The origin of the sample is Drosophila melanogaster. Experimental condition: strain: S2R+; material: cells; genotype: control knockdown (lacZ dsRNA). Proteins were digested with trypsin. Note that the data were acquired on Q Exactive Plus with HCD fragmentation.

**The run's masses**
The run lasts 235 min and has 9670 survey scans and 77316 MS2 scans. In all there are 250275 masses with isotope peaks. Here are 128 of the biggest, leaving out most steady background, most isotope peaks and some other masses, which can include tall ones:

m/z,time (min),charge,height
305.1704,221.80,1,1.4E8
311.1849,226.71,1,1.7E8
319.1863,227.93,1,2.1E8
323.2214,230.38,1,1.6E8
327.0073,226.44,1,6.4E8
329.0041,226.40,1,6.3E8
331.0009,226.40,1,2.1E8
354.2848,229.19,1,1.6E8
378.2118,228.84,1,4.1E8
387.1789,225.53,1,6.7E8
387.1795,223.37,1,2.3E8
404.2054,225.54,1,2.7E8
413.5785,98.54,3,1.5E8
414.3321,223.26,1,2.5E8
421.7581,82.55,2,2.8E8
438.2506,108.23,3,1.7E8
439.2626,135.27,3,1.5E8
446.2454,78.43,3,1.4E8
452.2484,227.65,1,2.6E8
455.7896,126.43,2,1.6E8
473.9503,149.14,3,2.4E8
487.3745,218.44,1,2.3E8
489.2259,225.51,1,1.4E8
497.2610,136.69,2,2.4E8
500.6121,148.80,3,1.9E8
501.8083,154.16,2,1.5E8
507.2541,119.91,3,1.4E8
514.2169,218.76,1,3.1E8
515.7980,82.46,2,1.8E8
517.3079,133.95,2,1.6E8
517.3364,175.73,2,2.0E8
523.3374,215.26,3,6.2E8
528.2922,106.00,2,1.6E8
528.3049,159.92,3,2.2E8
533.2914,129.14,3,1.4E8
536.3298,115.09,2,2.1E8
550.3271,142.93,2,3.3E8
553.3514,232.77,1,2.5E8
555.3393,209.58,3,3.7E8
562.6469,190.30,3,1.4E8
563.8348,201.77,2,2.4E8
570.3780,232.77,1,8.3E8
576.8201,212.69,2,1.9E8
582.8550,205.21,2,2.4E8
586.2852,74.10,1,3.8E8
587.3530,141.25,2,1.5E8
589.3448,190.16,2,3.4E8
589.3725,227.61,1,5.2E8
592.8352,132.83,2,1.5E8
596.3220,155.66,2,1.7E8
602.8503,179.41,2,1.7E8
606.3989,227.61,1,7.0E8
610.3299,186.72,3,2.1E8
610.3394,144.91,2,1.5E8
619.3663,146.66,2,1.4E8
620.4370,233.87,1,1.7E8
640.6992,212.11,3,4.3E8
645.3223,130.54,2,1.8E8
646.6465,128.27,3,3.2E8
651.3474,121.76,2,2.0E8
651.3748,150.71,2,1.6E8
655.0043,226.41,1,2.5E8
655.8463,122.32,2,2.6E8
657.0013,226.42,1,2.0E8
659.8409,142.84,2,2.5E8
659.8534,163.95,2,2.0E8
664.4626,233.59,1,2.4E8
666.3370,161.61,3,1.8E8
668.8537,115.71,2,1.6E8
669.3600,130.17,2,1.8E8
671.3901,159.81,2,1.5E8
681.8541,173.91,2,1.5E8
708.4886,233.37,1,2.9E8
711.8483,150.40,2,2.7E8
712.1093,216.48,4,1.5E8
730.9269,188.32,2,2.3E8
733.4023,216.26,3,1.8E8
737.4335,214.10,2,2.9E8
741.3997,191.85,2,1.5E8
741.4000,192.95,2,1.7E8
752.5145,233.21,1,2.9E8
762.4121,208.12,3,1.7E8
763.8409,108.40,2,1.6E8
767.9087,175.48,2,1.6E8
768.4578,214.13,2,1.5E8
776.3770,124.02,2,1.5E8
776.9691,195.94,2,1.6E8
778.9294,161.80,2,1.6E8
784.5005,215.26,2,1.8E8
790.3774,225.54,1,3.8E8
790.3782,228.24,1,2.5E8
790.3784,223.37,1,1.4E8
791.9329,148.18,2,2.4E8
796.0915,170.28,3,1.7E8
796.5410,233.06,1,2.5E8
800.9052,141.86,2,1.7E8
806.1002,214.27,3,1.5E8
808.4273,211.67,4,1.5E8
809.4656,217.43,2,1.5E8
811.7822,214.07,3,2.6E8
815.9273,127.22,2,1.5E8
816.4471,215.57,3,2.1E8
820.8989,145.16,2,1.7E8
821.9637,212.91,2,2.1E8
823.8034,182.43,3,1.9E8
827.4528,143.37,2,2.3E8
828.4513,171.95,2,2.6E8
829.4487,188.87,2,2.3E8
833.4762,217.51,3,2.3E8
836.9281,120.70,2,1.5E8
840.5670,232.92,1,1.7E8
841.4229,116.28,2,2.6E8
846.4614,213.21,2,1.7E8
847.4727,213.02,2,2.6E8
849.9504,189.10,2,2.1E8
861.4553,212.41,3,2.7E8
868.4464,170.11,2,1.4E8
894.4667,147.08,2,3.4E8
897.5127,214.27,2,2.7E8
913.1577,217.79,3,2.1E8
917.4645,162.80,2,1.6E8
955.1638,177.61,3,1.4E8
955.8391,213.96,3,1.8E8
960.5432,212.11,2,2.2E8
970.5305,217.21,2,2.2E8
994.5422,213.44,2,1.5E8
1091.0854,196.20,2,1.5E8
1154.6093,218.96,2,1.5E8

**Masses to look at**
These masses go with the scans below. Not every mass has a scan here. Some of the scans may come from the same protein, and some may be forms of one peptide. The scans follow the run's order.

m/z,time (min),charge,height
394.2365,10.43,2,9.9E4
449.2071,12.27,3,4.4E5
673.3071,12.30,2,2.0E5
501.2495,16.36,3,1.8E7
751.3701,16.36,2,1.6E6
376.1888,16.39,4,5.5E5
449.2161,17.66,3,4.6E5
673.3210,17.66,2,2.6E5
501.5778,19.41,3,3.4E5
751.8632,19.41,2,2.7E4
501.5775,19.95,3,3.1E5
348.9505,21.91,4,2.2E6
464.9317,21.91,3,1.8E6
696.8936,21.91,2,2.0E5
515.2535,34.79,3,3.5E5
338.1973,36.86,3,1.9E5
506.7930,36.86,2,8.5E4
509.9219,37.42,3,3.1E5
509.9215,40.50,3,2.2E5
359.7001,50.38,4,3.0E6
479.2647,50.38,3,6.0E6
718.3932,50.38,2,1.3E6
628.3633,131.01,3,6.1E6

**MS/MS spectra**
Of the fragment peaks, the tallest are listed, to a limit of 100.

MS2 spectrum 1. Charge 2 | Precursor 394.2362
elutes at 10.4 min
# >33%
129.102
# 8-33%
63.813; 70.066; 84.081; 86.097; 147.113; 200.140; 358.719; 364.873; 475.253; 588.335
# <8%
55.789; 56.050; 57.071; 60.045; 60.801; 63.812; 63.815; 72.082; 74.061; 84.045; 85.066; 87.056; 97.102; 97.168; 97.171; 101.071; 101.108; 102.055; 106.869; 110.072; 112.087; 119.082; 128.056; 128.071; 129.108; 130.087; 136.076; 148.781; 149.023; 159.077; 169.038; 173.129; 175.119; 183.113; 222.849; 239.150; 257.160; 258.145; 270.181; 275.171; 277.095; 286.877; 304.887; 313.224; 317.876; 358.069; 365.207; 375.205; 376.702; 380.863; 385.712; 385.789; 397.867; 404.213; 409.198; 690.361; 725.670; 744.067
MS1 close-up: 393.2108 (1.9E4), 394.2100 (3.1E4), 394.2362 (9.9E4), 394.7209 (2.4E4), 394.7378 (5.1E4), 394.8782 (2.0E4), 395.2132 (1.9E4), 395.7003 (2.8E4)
Best candidate: AKLAEQK [fairly high]
From: Eukaryotic translation initiation factor 3 subunit A (eIF3a, Q9VN25)
Peak labels: 129.102 y_1-H2O | 84.081 imm(K-NH3) | 588.335 y_5 | 86.097 imm(L/I) | 200.140 b_2 | 147.113 y_1 | 358.719 y_6 2+ | 475.253 y_4 | 275.171 y_2 | 258.145 y_2-NH3 | 130.087 y_1-NH3 | 183.113 b_2-NH3 | 84.045 imm(E-H2O) | 101.071 imm(Q) | 313.224 b_3 | 257.160 y_2-H2O | 101.108 imm(K) | 102.055 imm(E) | 404.213 y_3

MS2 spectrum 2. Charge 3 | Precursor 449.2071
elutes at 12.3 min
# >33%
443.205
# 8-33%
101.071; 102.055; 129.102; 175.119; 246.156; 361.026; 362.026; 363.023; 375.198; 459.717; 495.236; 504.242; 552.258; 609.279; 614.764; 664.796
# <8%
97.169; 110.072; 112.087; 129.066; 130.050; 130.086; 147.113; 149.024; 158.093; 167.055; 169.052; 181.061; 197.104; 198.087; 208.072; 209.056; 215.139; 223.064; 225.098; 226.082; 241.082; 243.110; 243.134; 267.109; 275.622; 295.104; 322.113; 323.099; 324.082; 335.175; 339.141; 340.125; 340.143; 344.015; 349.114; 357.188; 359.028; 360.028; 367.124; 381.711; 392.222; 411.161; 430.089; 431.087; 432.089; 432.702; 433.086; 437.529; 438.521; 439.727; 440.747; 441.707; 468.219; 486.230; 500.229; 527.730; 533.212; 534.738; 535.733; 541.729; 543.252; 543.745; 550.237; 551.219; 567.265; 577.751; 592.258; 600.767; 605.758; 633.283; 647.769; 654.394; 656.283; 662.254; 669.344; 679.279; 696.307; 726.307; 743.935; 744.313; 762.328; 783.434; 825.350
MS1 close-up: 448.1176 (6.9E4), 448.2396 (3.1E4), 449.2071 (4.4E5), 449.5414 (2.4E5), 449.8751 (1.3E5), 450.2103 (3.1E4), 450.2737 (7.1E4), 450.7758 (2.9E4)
Best candidate: QNNAREEEEAR [high]
From: Eukaryotic translation initiation factor 3 subunit A (eIF3a, Q9VN25)
Peak labels: 443.205 precursor-H2O 3+ | 246.156 y_2 | 552.258 y_9 2+ | 609.279 y_10 2+ | 495.236 y_8 2+ | 459.717 y_7 2+ | 102.055 imm(E) | 375.198 y_3 | 504.242 y_4 | 175.119 y_1 | 101.071 a_1 | 226.082 b_2-NH3 | 340.125 b_3-NH3 | 486.230 y_4-H2O | 543.745 y_9-NH3 2+ | 541.729 b_9-H2O 2+ | 158.093 y_1-NH3 | 357.188 y_3-H2O | 633.283 y_5 | 744.313 y_6-H2O | 600.767 y_10-NH3 2+ | 762.328 y_6 | 225.098 b_2-H2O | 696.307 b_6-NH3 | 825.350 b_7-NH3 | 543.252 y_9-H2O 2+ | 243.110 b_2 | 567.265 b_5-NH3 | 411.161 b_4-NH3 | 112.087 imm(R-NH3) | 339.141 b_3-H2O

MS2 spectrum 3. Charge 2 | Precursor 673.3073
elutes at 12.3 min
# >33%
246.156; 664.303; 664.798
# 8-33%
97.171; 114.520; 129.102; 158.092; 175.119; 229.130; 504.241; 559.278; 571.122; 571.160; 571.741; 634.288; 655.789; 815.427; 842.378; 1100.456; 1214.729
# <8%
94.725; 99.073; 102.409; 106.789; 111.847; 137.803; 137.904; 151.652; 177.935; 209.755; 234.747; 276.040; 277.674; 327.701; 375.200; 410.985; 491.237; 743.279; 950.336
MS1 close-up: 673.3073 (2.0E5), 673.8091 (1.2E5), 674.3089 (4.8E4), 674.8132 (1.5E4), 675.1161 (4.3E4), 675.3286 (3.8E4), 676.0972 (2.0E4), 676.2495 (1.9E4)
Same neutral mass as scan 2, at another charge and at about the same time. The peaks in common include that scan's y_1, y_2, y_3 and y_4.
Best candidate: QNNAREEEEAR [fairly high]
From: Eukaryotic translation initiation factor 3 subunit A (eIF3a, Q9VN25)
Peak labels: 664.798 precursor-NH3 2+ | 664.303 precursor-H2O 2+ | 246.156 y_2 | 1100.456 b_9 | 175.119 y_1 | 842.378 b_7 | 158.092 y_1-NH3 | 504.241 y_4 | 229.130 y_2-NH3 | 375.200 y_3

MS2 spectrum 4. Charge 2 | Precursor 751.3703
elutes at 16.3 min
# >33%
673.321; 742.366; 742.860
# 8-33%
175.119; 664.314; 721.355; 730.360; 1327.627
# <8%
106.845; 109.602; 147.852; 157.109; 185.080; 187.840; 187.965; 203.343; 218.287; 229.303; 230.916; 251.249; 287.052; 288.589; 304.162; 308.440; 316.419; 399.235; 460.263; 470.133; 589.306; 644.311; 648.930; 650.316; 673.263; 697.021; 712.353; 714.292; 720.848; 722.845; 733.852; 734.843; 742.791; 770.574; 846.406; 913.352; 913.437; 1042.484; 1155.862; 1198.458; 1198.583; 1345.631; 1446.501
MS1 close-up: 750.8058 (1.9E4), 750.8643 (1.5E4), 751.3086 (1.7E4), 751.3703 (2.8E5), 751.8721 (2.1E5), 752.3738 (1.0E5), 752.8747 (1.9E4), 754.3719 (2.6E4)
Best candidate: RLEQEQEERER [high]
From: Eukaryotic translation initiation factor 3 subunit A (eIF3a, Q9VN25)
Peak labels: 742.860 precursor-NH3 2+ | 742.366 precursor-H2O 2+ | 673.321 y_10 2+ | 175.119 y_1 | 664.314 b_10 2+ | 1327.627 b_10 | 1198.583 b_9 | 913.437 b_7 | 1042.484 b_8 | 589.306 y_4 | 157.109 y_1-H2O | 399.235 b_3 | 460.263 y_3 | 846.406 y_6 | 304.162 y_2 | 1345.631 y_10

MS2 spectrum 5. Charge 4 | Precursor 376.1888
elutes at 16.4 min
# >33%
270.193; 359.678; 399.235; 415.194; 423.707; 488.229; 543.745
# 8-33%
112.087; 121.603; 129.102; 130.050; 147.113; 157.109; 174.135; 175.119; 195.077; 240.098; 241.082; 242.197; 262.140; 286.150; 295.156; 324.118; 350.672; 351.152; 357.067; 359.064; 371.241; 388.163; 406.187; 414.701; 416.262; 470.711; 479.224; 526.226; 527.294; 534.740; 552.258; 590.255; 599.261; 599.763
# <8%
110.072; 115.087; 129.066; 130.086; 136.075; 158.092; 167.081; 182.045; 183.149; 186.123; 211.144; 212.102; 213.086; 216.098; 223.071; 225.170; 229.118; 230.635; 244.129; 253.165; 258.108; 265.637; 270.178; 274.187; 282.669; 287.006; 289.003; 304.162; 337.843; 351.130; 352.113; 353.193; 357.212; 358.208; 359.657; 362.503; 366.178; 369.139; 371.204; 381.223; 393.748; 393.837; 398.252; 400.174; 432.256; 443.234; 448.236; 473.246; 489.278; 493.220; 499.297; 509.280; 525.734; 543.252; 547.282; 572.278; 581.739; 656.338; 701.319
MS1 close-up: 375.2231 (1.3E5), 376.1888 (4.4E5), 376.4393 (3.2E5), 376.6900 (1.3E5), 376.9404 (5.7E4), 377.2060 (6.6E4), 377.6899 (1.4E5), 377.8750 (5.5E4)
Same neutral mass as scan 4, at another charge and at about the same time. The peaks in common include that scan's b_3, y_1 and y_2.
Best candidate: RLEQEQEERER [high]
From: Eukaryotic translation initiation factor 3 subunit A (eIF3a, Q9VN25)
Peak labels: 270.193 b_2 | 423.707 y_6 2+ | 488.229 y_7 2+ | 399.235 b_3 | 415.194 y_6-NH3 2+ | 359.678 y_5 2+ | 543.745 y_8-NH3 2+ | 295.156 y_4 2+ | 175.119 y_1 | 242.197 a_2 | 479.224 y_7-H2O 2+ | 157.109 y_1-H2O | 527.294 b_4 | 552.258 y_8 2+ | 112.087 imm(R-NH3) | 414.701 y_6-H2O 2+ | 350.672 y_5-H2O 2+ | 371.241 a_3 | 240.098 int. EQ-H2O | 286.150 y_2-H2O | 304.162 y_2 | 443.234 y_3-NH3 | 543.252 y_8-H2O 2+ | 381.223 b_3-H2O | 572.278 y_4-NH3 | 230.635 y_3 2+ | 253.165 b_2-NH3 | 499.297 a_4 | 258.108 int. EQ | 656.338 b_5 | 701.319 y_5-NH3 | 509.280 b_4-H2O | 158.092 y_1-NH3

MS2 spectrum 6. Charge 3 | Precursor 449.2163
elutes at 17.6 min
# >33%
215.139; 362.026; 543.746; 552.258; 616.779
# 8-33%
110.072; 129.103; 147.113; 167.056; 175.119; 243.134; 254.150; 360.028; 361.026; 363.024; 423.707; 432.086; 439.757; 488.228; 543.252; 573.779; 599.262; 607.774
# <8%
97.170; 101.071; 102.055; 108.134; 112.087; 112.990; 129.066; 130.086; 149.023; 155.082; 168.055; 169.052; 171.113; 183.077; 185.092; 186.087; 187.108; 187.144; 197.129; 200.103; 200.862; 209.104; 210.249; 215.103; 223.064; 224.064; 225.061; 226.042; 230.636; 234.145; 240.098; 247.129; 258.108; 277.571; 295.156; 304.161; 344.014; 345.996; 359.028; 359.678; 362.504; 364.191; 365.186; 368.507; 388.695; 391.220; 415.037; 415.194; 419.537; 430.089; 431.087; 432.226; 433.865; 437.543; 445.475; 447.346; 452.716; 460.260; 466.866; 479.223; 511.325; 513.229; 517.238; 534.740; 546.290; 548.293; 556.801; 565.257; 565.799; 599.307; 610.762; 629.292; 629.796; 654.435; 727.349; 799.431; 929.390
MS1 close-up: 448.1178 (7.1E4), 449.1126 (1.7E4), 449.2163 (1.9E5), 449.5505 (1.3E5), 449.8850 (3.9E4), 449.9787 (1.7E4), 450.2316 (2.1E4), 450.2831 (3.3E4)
Compared with scan 4, this peptide measures about 156.10 Da lighter. The peaks in common include scan 4's y_1, y_2 and y_3. Moved by the same mass: that scan's b_3 to 243.134 (b_2 here).
Best candidate: LEQEQEERER [high]
From: Eukaryotic translation initiation factor 3 subunit A (eIF3a, Q9VN25)
Peak labels: 552.258 y_8 2+ | 616.779 y_9 2+ | 215.139 a_2 | 543.746 y_8-NH3 2+ | 607.774 y_9-H2O 2+ | 543.252 y_8-H2O 2+ | 175.119 y_1 | 243.134 b_2 | 488.228 y_7 2+ | 423.707 y_6 2+ | 101.071 imm(Q) | 102.055 imm(E) | 240.098 int. EQ-H2O | 479.223 y_7-H2O 2+ | 258.108 int. EQ | 295.156 y_4 2+ | 415.194 y_6-NH3 2+ | 112.087 imm(R-NH3) | 359.678 y_5 2+ | 460.260 y_3 | 368.507 y_8 3+ | 513.229 b_8-NH3 2+ | 230.636 y_3 2+ | 304.161 y_2

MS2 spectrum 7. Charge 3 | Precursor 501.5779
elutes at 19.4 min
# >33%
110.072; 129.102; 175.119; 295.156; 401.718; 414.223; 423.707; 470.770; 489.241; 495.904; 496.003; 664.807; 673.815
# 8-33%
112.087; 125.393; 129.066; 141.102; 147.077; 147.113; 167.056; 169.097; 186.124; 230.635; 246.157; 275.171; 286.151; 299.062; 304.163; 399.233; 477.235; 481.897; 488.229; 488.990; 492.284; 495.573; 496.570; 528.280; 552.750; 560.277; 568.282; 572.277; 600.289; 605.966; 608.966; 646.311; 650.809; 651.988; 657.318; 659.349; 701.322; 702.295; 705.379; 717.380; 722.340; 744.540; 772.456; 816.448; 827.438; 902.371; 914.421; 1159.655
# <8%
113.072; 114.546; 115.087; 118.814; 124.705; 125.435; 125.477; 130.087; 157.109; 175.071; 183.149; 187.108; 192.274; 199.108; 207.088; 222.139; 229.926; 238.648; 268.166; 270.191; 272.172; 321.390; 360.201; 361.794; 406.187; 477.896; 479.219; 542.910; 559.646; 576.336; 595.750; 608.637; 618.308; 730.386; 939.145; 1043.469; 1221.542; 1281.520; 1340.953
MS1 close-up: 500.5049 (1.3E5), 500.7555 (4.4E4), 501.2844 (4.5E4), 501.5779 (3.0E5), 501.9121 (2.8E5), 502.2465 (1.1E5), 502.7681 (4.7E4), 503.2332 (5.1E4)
Compared with scan 5, this peptide measures about 0.99 Da heavier. Recurring here: that scan's b_2, b_3, y_1, y_2, y_3 2+, y_4 2+, y_6 2+ and y_7 2+. Shifted by that mass, divided by the ion's charge: that scan's b_4 to 528.280, b_5 to 657.318, y_8 2+ to 552.750.
Best candidate: RLEQ[+0.9840]EQEERER [high]
From: Eukaryotic translation initiation factor 3 subunit A (eIF3a, Q9VN25)
Peak labels: 495.904 precursor-NH3 3+ | 175.119 y_1 | 295.156 y_4 2+ | 664.807 b_10 2+ | 673.815 y_10 2+ | 423.707 y_6 2+ | 230.635 y_3 2+ | 657.318 b_5 | 914.421 b_7 | 528.280 b_4 | 495.573 precursor-H2O 3+ | 488.229 y_7 2+ | 552.750 y_8 2+ | 572.277 y_4-NH3 | 112.087 imm(R-NH3) | 286.151 y_2-H2O | 399.233 b_3 | 701.322 y_5-NH3 | 600.289 b_9 2+ | 304.163 y_2 | 479.219 y_7-H2O 2+ | 1043.469 b_8 | 157.109 y_1-H2O | 270.191 b_2

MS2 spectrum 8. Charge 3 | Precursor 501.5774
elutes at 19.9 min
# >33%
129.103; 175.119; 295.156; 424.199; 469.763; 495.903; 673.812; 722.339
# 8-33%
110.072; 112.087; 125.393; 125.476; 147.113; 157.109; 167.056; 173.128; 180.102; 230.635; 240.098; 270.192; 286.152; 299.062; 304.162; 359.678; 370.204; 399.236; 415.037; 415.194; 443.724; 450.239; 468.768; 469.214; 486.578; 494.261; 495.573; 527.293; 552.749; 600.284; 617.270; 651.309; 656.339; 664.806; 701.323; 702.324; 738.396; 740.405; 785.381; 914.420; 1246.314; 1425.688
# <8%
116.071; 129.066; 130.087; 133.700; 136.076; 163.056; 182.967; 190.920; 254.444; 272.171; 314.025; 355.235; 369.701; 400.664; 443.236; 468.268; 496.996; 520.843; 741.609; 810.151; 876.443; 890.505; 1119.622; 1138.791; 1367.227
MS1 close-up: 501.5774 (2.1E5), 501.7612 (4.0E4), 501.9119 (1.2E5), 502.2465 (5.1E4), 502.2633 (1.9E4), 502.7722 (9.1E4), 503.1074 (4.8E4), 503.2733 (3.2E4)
The same precursor as scan 7. A modification may sit on another residue here, which would move the fragments between the two sites. Shared peaks include scan 7's b_9 2+, b_10 2+, y_1, y_2, y_3 2+, y_4 2+, y_8 2+ and y_10 2+.
Best candidate: RLEQEQ[+0.9840]EERER [high]
From: Eukaryotic translation initiation factor 3 subunit A (eIF3a, Q9VN25)
Peak labels: 295.156 y_4 2+ | 495.903 precursor-NH3 3+ | 175.119 y_1 | 673.812 y_10 2+ | 424.199 y_6 2+ | 230.635 y_3 2+ | 664.806 b_10 2+ | 914.420 b_7 | 359.678 y_5 2+ | 785.381 b_6 | 527.293 b_4 | 552.749 y_8 2+ | 495.573 precursor-H2O 3+ | 399.236 b_3 | 112.087 imm(R-NH3) | 656.339 b_5 | 286.152 y_2-H2O | 304.162 y_2 | 270.192 b_2 | 701.323 y_5-NH3 | 600.284 b_9 2+ | 415.194 y_6-H2O 2+ | 157.109 y_1-H2O | 617.270 y_9 2+ | 443.236 y_3-NH3

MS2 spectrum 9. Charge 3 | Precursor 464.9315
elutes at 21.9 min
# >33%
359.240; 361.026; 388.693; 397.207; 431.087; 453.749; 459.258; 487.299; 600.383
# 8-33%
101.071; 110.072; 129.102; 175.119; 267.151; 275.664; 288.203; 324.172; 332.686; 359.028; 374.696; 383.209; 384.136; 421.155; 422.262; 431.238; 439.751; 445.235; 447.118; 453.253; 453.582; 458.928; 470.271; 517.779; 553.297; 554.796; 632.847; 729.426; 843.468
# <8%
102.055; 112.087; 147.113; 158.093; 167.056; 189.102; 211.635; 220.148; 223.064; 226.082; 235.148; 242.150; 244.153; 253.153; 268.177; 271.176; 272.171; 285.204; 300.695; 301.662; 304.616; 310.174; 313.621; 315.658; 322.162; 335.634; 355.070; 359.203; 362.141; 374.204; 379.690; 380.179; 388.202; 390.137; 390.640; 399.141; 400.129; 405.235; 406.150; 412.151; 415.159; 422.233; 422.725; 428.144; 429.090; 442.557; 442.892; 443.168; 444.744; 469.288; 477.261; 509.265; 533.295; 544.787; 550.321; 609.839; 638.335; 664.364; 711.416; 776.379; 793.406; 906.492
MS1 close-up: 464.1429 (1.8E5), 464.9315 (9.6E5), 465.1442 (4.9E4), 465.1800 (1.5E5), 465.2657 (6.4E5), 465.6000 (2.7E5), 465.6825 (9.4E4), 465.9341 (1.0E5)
Best candidate: KRHQNEIQAIR [high]
From: Eukaryotic translation initiation factor 3 subunit A (eIF3a, Q9VN25)
Peak labels: 487.299 y_4 | 459.258 precursor-NH3 3+ | 397.207 b_6 2+ | 600.383 y_5 | 388.693 b_6-NH3 2+ | 359.240 y_3 | 453.749 b_7 2+ | 175.119 y_1 | 324.172 b_5-NH3 2+ | 729.426 y_6 | 458.928 precursor-H2O 3+ | 445.235 b_7-NH3 2+ | 267.151 b_4-NH3 2+ | 470.271 y_4-NH3 | 843.468 y_7 | 332.686 b_5 2+ | 553.297 b_9 2+ | 422.262 b_3 | 632.847 y_10 2+ | 517.779 b_8 2+ | 288.203 y_2 | 110.072 imm(H) | 554.796 y_9 2+ | 275.664 b_4 2+ | 101.071 imm(Q) | 793.406 b_6 | 469.288 y_4-H2O | 509.265 b_8-NH3 2+ | 112.087 imm(R-NH3) | 776.379 b_6-NH3 | 211.635 b_3 2+ | 550.321 b_4 | 268.177 b_2-NH3 | 477.261 y_8-H2O 2+ | 388.202 b_6-H2O 2+ | 906.492 b_7 | 664.364 b_5 | 285.204 b_2 | 405.235 b_3-NH3 | 609.839 b_10 2+ | 158.093 y_1-NH3 | 422.233 y_7 2+ | 271.176 y_2-NH3 | 102.055 imm(E) | 544.787 b_9-NH3 2+ | 242.150 int. IQ | 711.416 y_6-H2O | 444.744 b_7-H2O 2+ | 244.153 y_4 2+ | 533.295 b_4-NH3 | 300.695 y_5 2+

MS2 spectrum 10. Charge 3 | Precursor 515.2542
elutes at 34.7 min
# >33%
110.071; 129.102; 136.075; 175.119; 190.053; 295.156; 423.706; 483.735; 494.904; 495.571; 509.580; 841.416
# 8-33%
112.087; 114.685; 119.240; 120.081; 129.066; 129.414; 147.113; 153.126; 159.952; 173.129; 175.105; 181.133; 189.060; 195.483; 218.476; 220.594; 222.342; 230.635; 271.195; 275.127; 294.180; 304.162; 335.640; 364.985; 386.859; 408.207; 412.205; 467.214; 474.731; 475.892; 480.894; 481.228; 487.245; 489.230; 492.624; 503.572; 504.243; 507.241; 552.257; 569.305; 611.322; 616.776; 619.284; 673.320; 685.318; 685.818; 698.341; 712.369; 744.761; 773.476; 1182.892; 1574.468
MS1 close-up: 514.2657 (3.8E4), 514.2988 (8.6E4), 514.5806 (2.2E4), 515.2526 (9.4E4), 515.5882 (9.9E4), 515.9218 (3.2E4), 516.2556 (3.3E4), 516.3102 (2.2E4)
Relative to scan 5, the neutral mass is about 42.01 Da heavier. Shared peaks include scan 5's y_1, y_2, y_3 2+, y_4 2+, y_6 2+ and y_8 2+. Moved by the same mass: that scan's b_4 to 569.305, b_5 to 698.341.
Best candidate: [+42.0106]-RLEQEQEERER [medium]
From: Eukaryotic translation initiation factor 3 subunit A (eIF3a, Q9VN25), if the peptide is right
Peak labels: 175.119 y_1 | 509.580 precursor-NH3 3+ | 295.156 y_4 2+ | 423.706 y_6 2+ | 673.320 y_10 2+ | 685.818 b_10 2+ M+1 | 685.318 b_10 2+ | 552.257 y_8 2+ | 616.776 y_9 2+ | 112.087 imm(R-NH3) | 569.305 b_4 | 230.635 y_3 2+ | 304.162 y_2 | 698.341 b_5

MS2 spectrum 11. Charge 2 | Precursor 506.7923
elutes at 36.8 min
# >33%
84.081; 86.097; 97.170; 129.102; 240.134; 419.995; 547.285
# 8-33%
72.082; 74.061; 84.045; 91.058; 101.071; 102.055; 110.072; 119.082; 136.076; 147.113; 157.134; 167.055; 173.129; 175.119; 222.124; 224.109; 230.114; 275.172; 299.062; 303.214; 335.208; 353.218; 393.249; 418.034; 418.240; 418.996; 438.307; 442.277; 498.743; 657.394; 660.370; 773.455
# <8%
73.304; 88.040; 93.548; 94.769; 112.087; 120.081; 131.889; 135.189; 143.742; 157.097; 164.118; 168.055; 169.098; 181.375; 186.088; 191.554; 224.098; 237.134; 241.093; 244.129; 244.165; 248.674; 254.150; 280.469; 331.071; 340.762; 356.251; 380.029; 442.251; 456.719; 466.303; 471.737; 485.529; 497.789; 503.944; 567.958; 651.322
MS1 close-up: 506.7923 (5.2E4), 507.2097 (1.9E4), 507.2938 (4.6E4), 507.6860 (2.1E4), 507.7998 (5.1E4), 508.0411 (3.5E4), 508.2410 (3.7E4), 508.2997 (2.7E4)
Best candidate: [-17.0265]-QKIIEDRK [high]
From: Eukaryotic translation initiation factor 3 subunit A (eIF3a, Q9VN25)
Peak labels: 129.102 y_1-H2O | 86.097 imm(L/I) | 547.285 y_4 | 240.134 b_2 | 84.081 imm(K-NH3) | 660.370 y_5 | 442.277 y_7-H2O 2+ | 773.455 y_6 | 353.218 b_3 | 303.214 y_2 | 147.113 y_1 | 84.045 a_1 | 418.240 y_3 | 335.208 b_3-H2O | 101.071 imm(Q) | 222.124 b_2-H2O | 438.307 a_4 | 102.055 imm(E) | 112.087 imm(R-NH3) | 466.303 b_4 | 88.040 imm(D) | 497.789 precursor-H2O 2+

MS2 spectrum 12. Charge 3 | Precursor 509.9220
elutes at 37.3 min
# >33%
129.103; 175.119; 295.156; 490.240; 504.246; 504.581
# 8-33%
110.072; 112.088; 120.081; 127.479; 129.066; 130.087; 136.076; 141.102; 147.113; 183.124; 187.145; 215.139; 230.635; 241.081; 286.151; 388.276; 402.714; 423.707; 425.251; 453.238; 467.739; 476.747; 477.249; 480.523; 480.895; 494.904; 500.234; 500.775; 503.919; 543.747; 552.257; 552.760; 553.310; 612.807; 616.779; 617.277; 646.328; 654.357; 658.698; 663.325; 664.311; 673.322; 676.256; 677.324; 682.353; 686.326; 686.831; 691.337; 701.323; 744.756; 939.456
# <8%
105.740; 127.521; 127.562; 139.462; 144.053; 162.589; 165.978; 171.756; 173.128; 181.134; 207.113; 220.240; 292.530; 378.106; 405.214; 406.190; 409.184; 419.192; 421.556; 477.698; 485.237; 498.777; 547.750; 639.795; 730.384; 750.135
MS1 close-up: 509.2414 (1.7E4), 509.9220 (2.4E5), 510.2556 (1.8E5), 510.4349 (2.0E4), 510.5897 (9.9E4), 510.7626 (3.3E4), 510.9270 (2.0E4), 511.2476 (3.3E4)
Against scan 5, the neutral mass is about 26.02 Da heavier. Shared peaks include scan 5's y_1, y_3 2+, y_4 2+, y_6 2+ and y_8 2+. Shifted by that mass: scan 5's b_3 to 425.251, b_4 to 553.310, b_5 to 682.353.
Best candidate: [+26.0157]-RLEQEQEERER [fairly high]
From: Eukaryotic translation initiation factor 3 subunit A (eIF3a, Q9VN25)
Peak labels: 504.581 precursor-NH3 3+ M+1 | 175.119 y_1 | 504.246 precursor-NH3 3+ | 295.156 y_4 2+ | 423.707 y_6 2+ | 286.151 y_2-H2O | 673.322 y_10 2+ | 682.353 b_5 | 230.635 y_3 2+ | 425.251 b_3 | 677.324 b_10 2+ | 503.919 precursor-H2O 3+ | 112.088 imm(R-NH3) | 552.760 y_8 2+ M+1 | 552.257 y_8 2+ | 543.747 y_8-NH3 2+ | 617.277 y_9 2+ M+1 | 553.310 b_4 | 939.456 b_7 | 701.323 y_5-NH3 | 616.779 y_9 2+ | 500.234 int. LEQE | 612.807 b_9 2+ | 664.311 y_10-H2O 2+ | 183.124 b_1 | 654.357 a_5

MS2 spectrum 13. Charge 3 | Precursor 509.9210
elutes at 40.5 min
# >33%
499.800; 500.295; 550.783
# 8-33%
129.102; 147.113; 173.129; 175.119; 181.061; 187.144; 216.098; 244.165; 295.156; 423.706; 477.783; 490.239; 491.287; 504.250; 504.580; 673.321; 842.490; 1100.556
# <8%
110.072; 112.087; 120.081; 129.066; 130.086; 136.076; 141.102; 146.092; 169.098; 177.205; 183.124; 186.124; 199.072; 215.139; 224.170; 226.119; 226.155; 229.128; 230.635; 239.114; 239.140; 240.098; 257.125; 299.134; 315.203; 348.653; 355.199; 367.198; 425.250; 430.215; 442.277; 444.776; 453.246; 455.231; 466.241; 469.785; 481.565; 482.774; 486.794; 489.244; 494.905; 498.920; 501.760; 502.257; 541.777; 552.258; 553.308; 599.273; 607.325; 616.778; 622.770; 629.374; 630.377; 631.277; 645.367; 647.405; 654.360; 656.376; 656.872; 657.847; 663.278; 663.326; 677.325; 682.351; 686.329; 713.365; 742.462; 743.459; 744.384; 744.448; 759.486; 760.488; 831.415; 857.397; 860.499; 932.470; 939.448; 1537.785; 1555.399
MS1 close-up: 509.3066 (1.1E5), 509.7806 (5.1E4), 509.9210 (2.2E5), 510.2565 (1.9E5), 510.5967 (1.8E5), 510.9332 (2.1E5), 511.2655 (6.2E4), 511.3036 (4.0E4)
Best candidate: [+26.0157]-RLEQEQEERER [very low]
From: Eukaryotic translation initiation factor 3 subunit A (eIF3a, Q9VN25), if the peptide is right
Peak labels: 175.119 y_1 | 295.156 y_4 2+ | 504.580 precursor-NH3 3+ M+1 | 673.321 y_10 2+ | 504.250 precursor-NH3 3+ | 423.706 y_6 2+ | 230.635 y_3 2+ | 616.778 y_9 2+ | 112.087 imm(R-NH3) | 682.351 b_5 | 939.448 b_7 | 425.250 b_3 | 553.308 b_4 | 552.258 y_8 2+ | 183.124 b_1 | 677.325 b_10 2+ | 654.360 a_5

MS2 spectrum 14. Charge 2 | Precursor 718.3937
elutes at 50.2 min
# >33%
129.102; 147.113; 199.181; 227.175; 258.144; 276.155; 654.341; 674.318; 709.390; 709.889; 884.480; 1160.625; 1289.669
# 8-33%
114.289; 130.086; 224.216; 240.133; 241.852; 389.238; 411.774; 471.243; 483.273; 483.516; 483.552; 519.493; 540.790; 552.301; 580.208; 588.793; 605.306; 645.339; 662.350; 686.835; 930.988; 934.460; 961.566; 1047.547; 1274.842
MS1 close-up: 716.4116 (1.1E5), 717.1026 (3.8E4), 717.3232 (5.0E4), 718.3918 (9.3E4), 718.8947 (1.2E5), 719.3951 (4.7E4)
Best candidate: IIEDRKEYIEK [high]
From: Eukaryotic translation initiation factor 3 subunit A (eIF3a, Q9VN25)
Peak labels: 709.889 precursor-H2O 2+ M+1 | 199.181 a_2 | 709.390 precursor-H2O 2+ | 276.155 y_2 | 147.113 y_1 | 129.102 y_1-H2O | 1160.625 b_9 | 258.144 y_2-H2O | 1289.669 b_10 | 227.175 b_2 | 884.480 b_7 | 645.339 b_10 2+ | 540.790 y_8 2+ | 483.273 y_7 2+ | 130.086 y_1-NH3 | 552.301 y_4 | 389.238 y_3 | 1047.547 b_8 | 471.243 b_4 | 605.306 y_9 2+

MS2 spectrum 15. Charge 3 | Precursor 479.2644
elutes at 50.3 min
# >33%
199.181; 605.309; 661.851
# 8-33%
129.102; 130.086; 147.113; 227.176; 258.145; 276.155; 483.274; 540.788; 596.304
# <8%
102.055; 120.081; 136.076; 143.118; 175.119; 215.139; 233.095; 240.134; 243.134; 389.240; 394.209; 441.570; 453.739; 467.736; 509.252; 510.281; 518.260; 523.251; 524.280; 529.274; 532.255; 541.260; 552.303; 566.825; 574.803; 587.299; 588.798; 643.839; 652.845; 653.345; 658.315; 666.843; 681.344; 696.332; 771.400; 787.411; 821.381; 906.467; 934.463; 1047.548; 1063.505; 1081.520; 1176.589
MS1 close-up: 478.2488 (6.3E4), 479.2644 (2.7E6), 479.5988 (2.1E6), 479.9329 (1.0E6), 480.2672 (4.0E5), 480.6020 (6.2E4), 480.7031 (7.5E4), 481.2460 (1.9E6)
The same neutral mass as scan 14, at another charge and at about the same time. Recurring here: that scan's b_8, y_1, y_2, y_3, y_4, y_7 2+, y_8 2+ and y_9 2+.
Best candidate: IIEDRKEYIEK [high]
From: Eukaryotic translation initiation factor 3 subunit A (eIF3a, Q9VN25)
Peak labels: 605.309 y_9 2+ | 661.851 y_10 2+ | 199.181 a_2 | 596.304 y_9-H2O 2+ | 147.113 y_1 | 540.788 y_8 2+ | 129.102 y_1-H2O | 227.176 b_2 | 483.274 y_7 2+ | 130.086 y_1-NH3 | 276.155 y_2 | 258.145 y_2-H2O | 653.345 y_10-H2O 2+ M+1 | 652.845 y_10-H2O 2+ | 441.570 y_10 3+ | 1047.548 b_8 | 552.303 y_4 | 389.240 y_3 | 243.134 int. IE | 215.139 int. IE-CO | 136.076 imm(Y) | 529.274 int. EDRK | 102.055 imm(E) | 524.280 b_8 2+ | 681.344 y_5

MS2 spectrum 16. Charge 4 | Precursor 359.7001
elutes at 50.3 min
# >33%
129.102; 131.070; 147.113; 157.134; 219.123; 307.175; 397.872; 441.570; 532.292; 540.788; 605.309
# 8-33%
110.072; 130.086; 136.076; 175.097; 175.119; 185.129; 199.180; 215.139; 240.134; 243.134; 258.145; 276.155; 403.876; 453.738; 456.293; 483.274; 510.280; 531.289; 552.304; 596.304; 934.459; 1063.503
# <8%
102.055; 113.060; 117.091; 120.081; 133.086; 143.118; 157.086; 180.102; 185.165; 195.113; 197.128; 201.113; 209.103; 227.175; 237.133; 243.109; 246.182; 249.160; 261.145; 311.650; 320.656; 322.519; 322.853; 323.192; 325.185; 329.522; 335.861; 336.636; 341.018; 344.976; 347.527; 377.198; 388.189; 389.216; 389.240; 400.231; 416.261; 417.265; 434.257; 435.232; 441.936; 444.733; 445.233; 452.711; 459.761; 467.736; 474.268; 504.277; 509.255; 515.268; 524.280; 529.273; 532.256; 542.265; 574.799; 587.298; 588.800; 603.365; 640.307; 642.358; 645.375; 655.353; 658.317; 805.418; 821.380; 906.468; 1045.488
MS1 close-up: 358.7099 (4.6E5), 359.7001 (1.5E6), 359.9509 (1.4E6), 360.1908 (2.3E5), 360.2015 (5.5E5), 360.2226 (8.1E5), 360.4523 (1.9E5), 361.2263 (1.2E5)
Same neutral mass as scan 15, at another charge and at about the same time. Shared peaks include that scan's y_1, y_2, y_3, y_4, y_7 2+, y_8 2+, y_9 2+ and y_10 3+.
Best candidate: IIEDRKEYIEK [high]
From: Eukaryotic translation initiation factor 3 subunit A (eIF3a, Q9VN25)
Peak labels: 605.309 y_9 2+ | 441.570 y_10 3+ | 540.788 y_8 2+ | 129.102 y_1-H2O | 147.113 y_1 | 199.180 a_2 | 130.086 y_1-NH3 | 596.304 y_9-H2O 2+ | 483.274 y_7 2+ | 258.145 y_2-H2O | 276.155 y_2 | 136.076 imm(Y) | 403.876 y_9 3+ | 552.304 y_4 | 102.055 imm(E) | 389.240 y_3 | 322.853 y_7 3+ M+1 | 529.273 int. EDRK | 322.519 y_7 3+ | 474.268 y_7-H2O 2+ | 524.280 b_8 2+ | 515.268 b_8-H2O 2+ | 227.175 b_2 | 400.231 int. DRK

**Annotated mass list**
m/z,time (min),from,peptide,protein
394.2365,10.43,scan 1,AKLAEQK,eIF3a
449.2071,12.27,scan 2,QNNAREEEEAR,eIF3a
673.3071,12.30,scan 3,QNNAREEEEAR,eIF3a
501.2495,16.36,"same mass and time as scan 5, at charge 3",RLEQEQEERER,eIF3a
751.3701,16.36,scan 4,RLEQEQEERER,eIF3a
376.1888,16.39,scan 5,RLEQEQEERER,eIF3a
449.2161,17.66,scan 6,LEQEQEERER,eIF3a
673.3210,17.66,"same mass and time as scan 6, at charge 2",LEQEQEERER,eIF3a
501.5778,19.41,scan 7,RLEQ[+0.9840]EQEERER,eIF3a
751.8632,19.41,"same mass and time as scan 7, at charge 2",RLEQ[+0.9840]EQEERER,eIF3a
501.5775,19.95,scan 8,RLEQEQ[+0.9840]EERER,eIF3a
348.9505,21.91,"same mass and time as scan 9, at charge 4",KRHQNEIQAIR,eIF3a
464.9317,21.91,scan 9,KRHQNEIQAIR,eIF3a
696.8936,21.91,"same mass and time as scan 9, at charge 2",KRHQNEIQAIR,eIF3a
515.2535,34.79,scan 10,[+42.0106]-RLEQEQEERER (uncertain),"eIF3a, if the peptide is right"
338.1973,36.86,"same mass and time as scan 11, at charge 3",[-17.0265]-QKIIEDRK,eIF3a
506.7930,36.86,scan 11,[-17.0265]-QKIIEDRK,eIF3a
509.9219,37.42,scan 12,[+26.0157]-RLEQEQEERER,eIF3a
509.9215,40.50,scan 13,[+26.0157]-RLEQEQEERER (only a guess),"eIF3a, if the peptide is right"
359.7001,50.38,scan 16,IIEDRKEYIEK,eIF3a
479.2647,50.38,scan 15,IIEDRKEYIEK,eIF3a
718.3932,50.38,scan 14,IIEDRKEYIEK,eIF3a
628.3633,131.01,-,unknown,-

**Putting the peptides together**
- Scans 1, 2, 3, 4, 5, 6, 7, 8, 9, 11, 12, 14, 15 and 16: 7 peptides of Eukaryotic translation initiation factor 3 subunit A (eIF3a, Q9VN25). These scans cover residues 575-598 and 607-635 of its 1140 residues. Scans 10 and 13 may belong here too.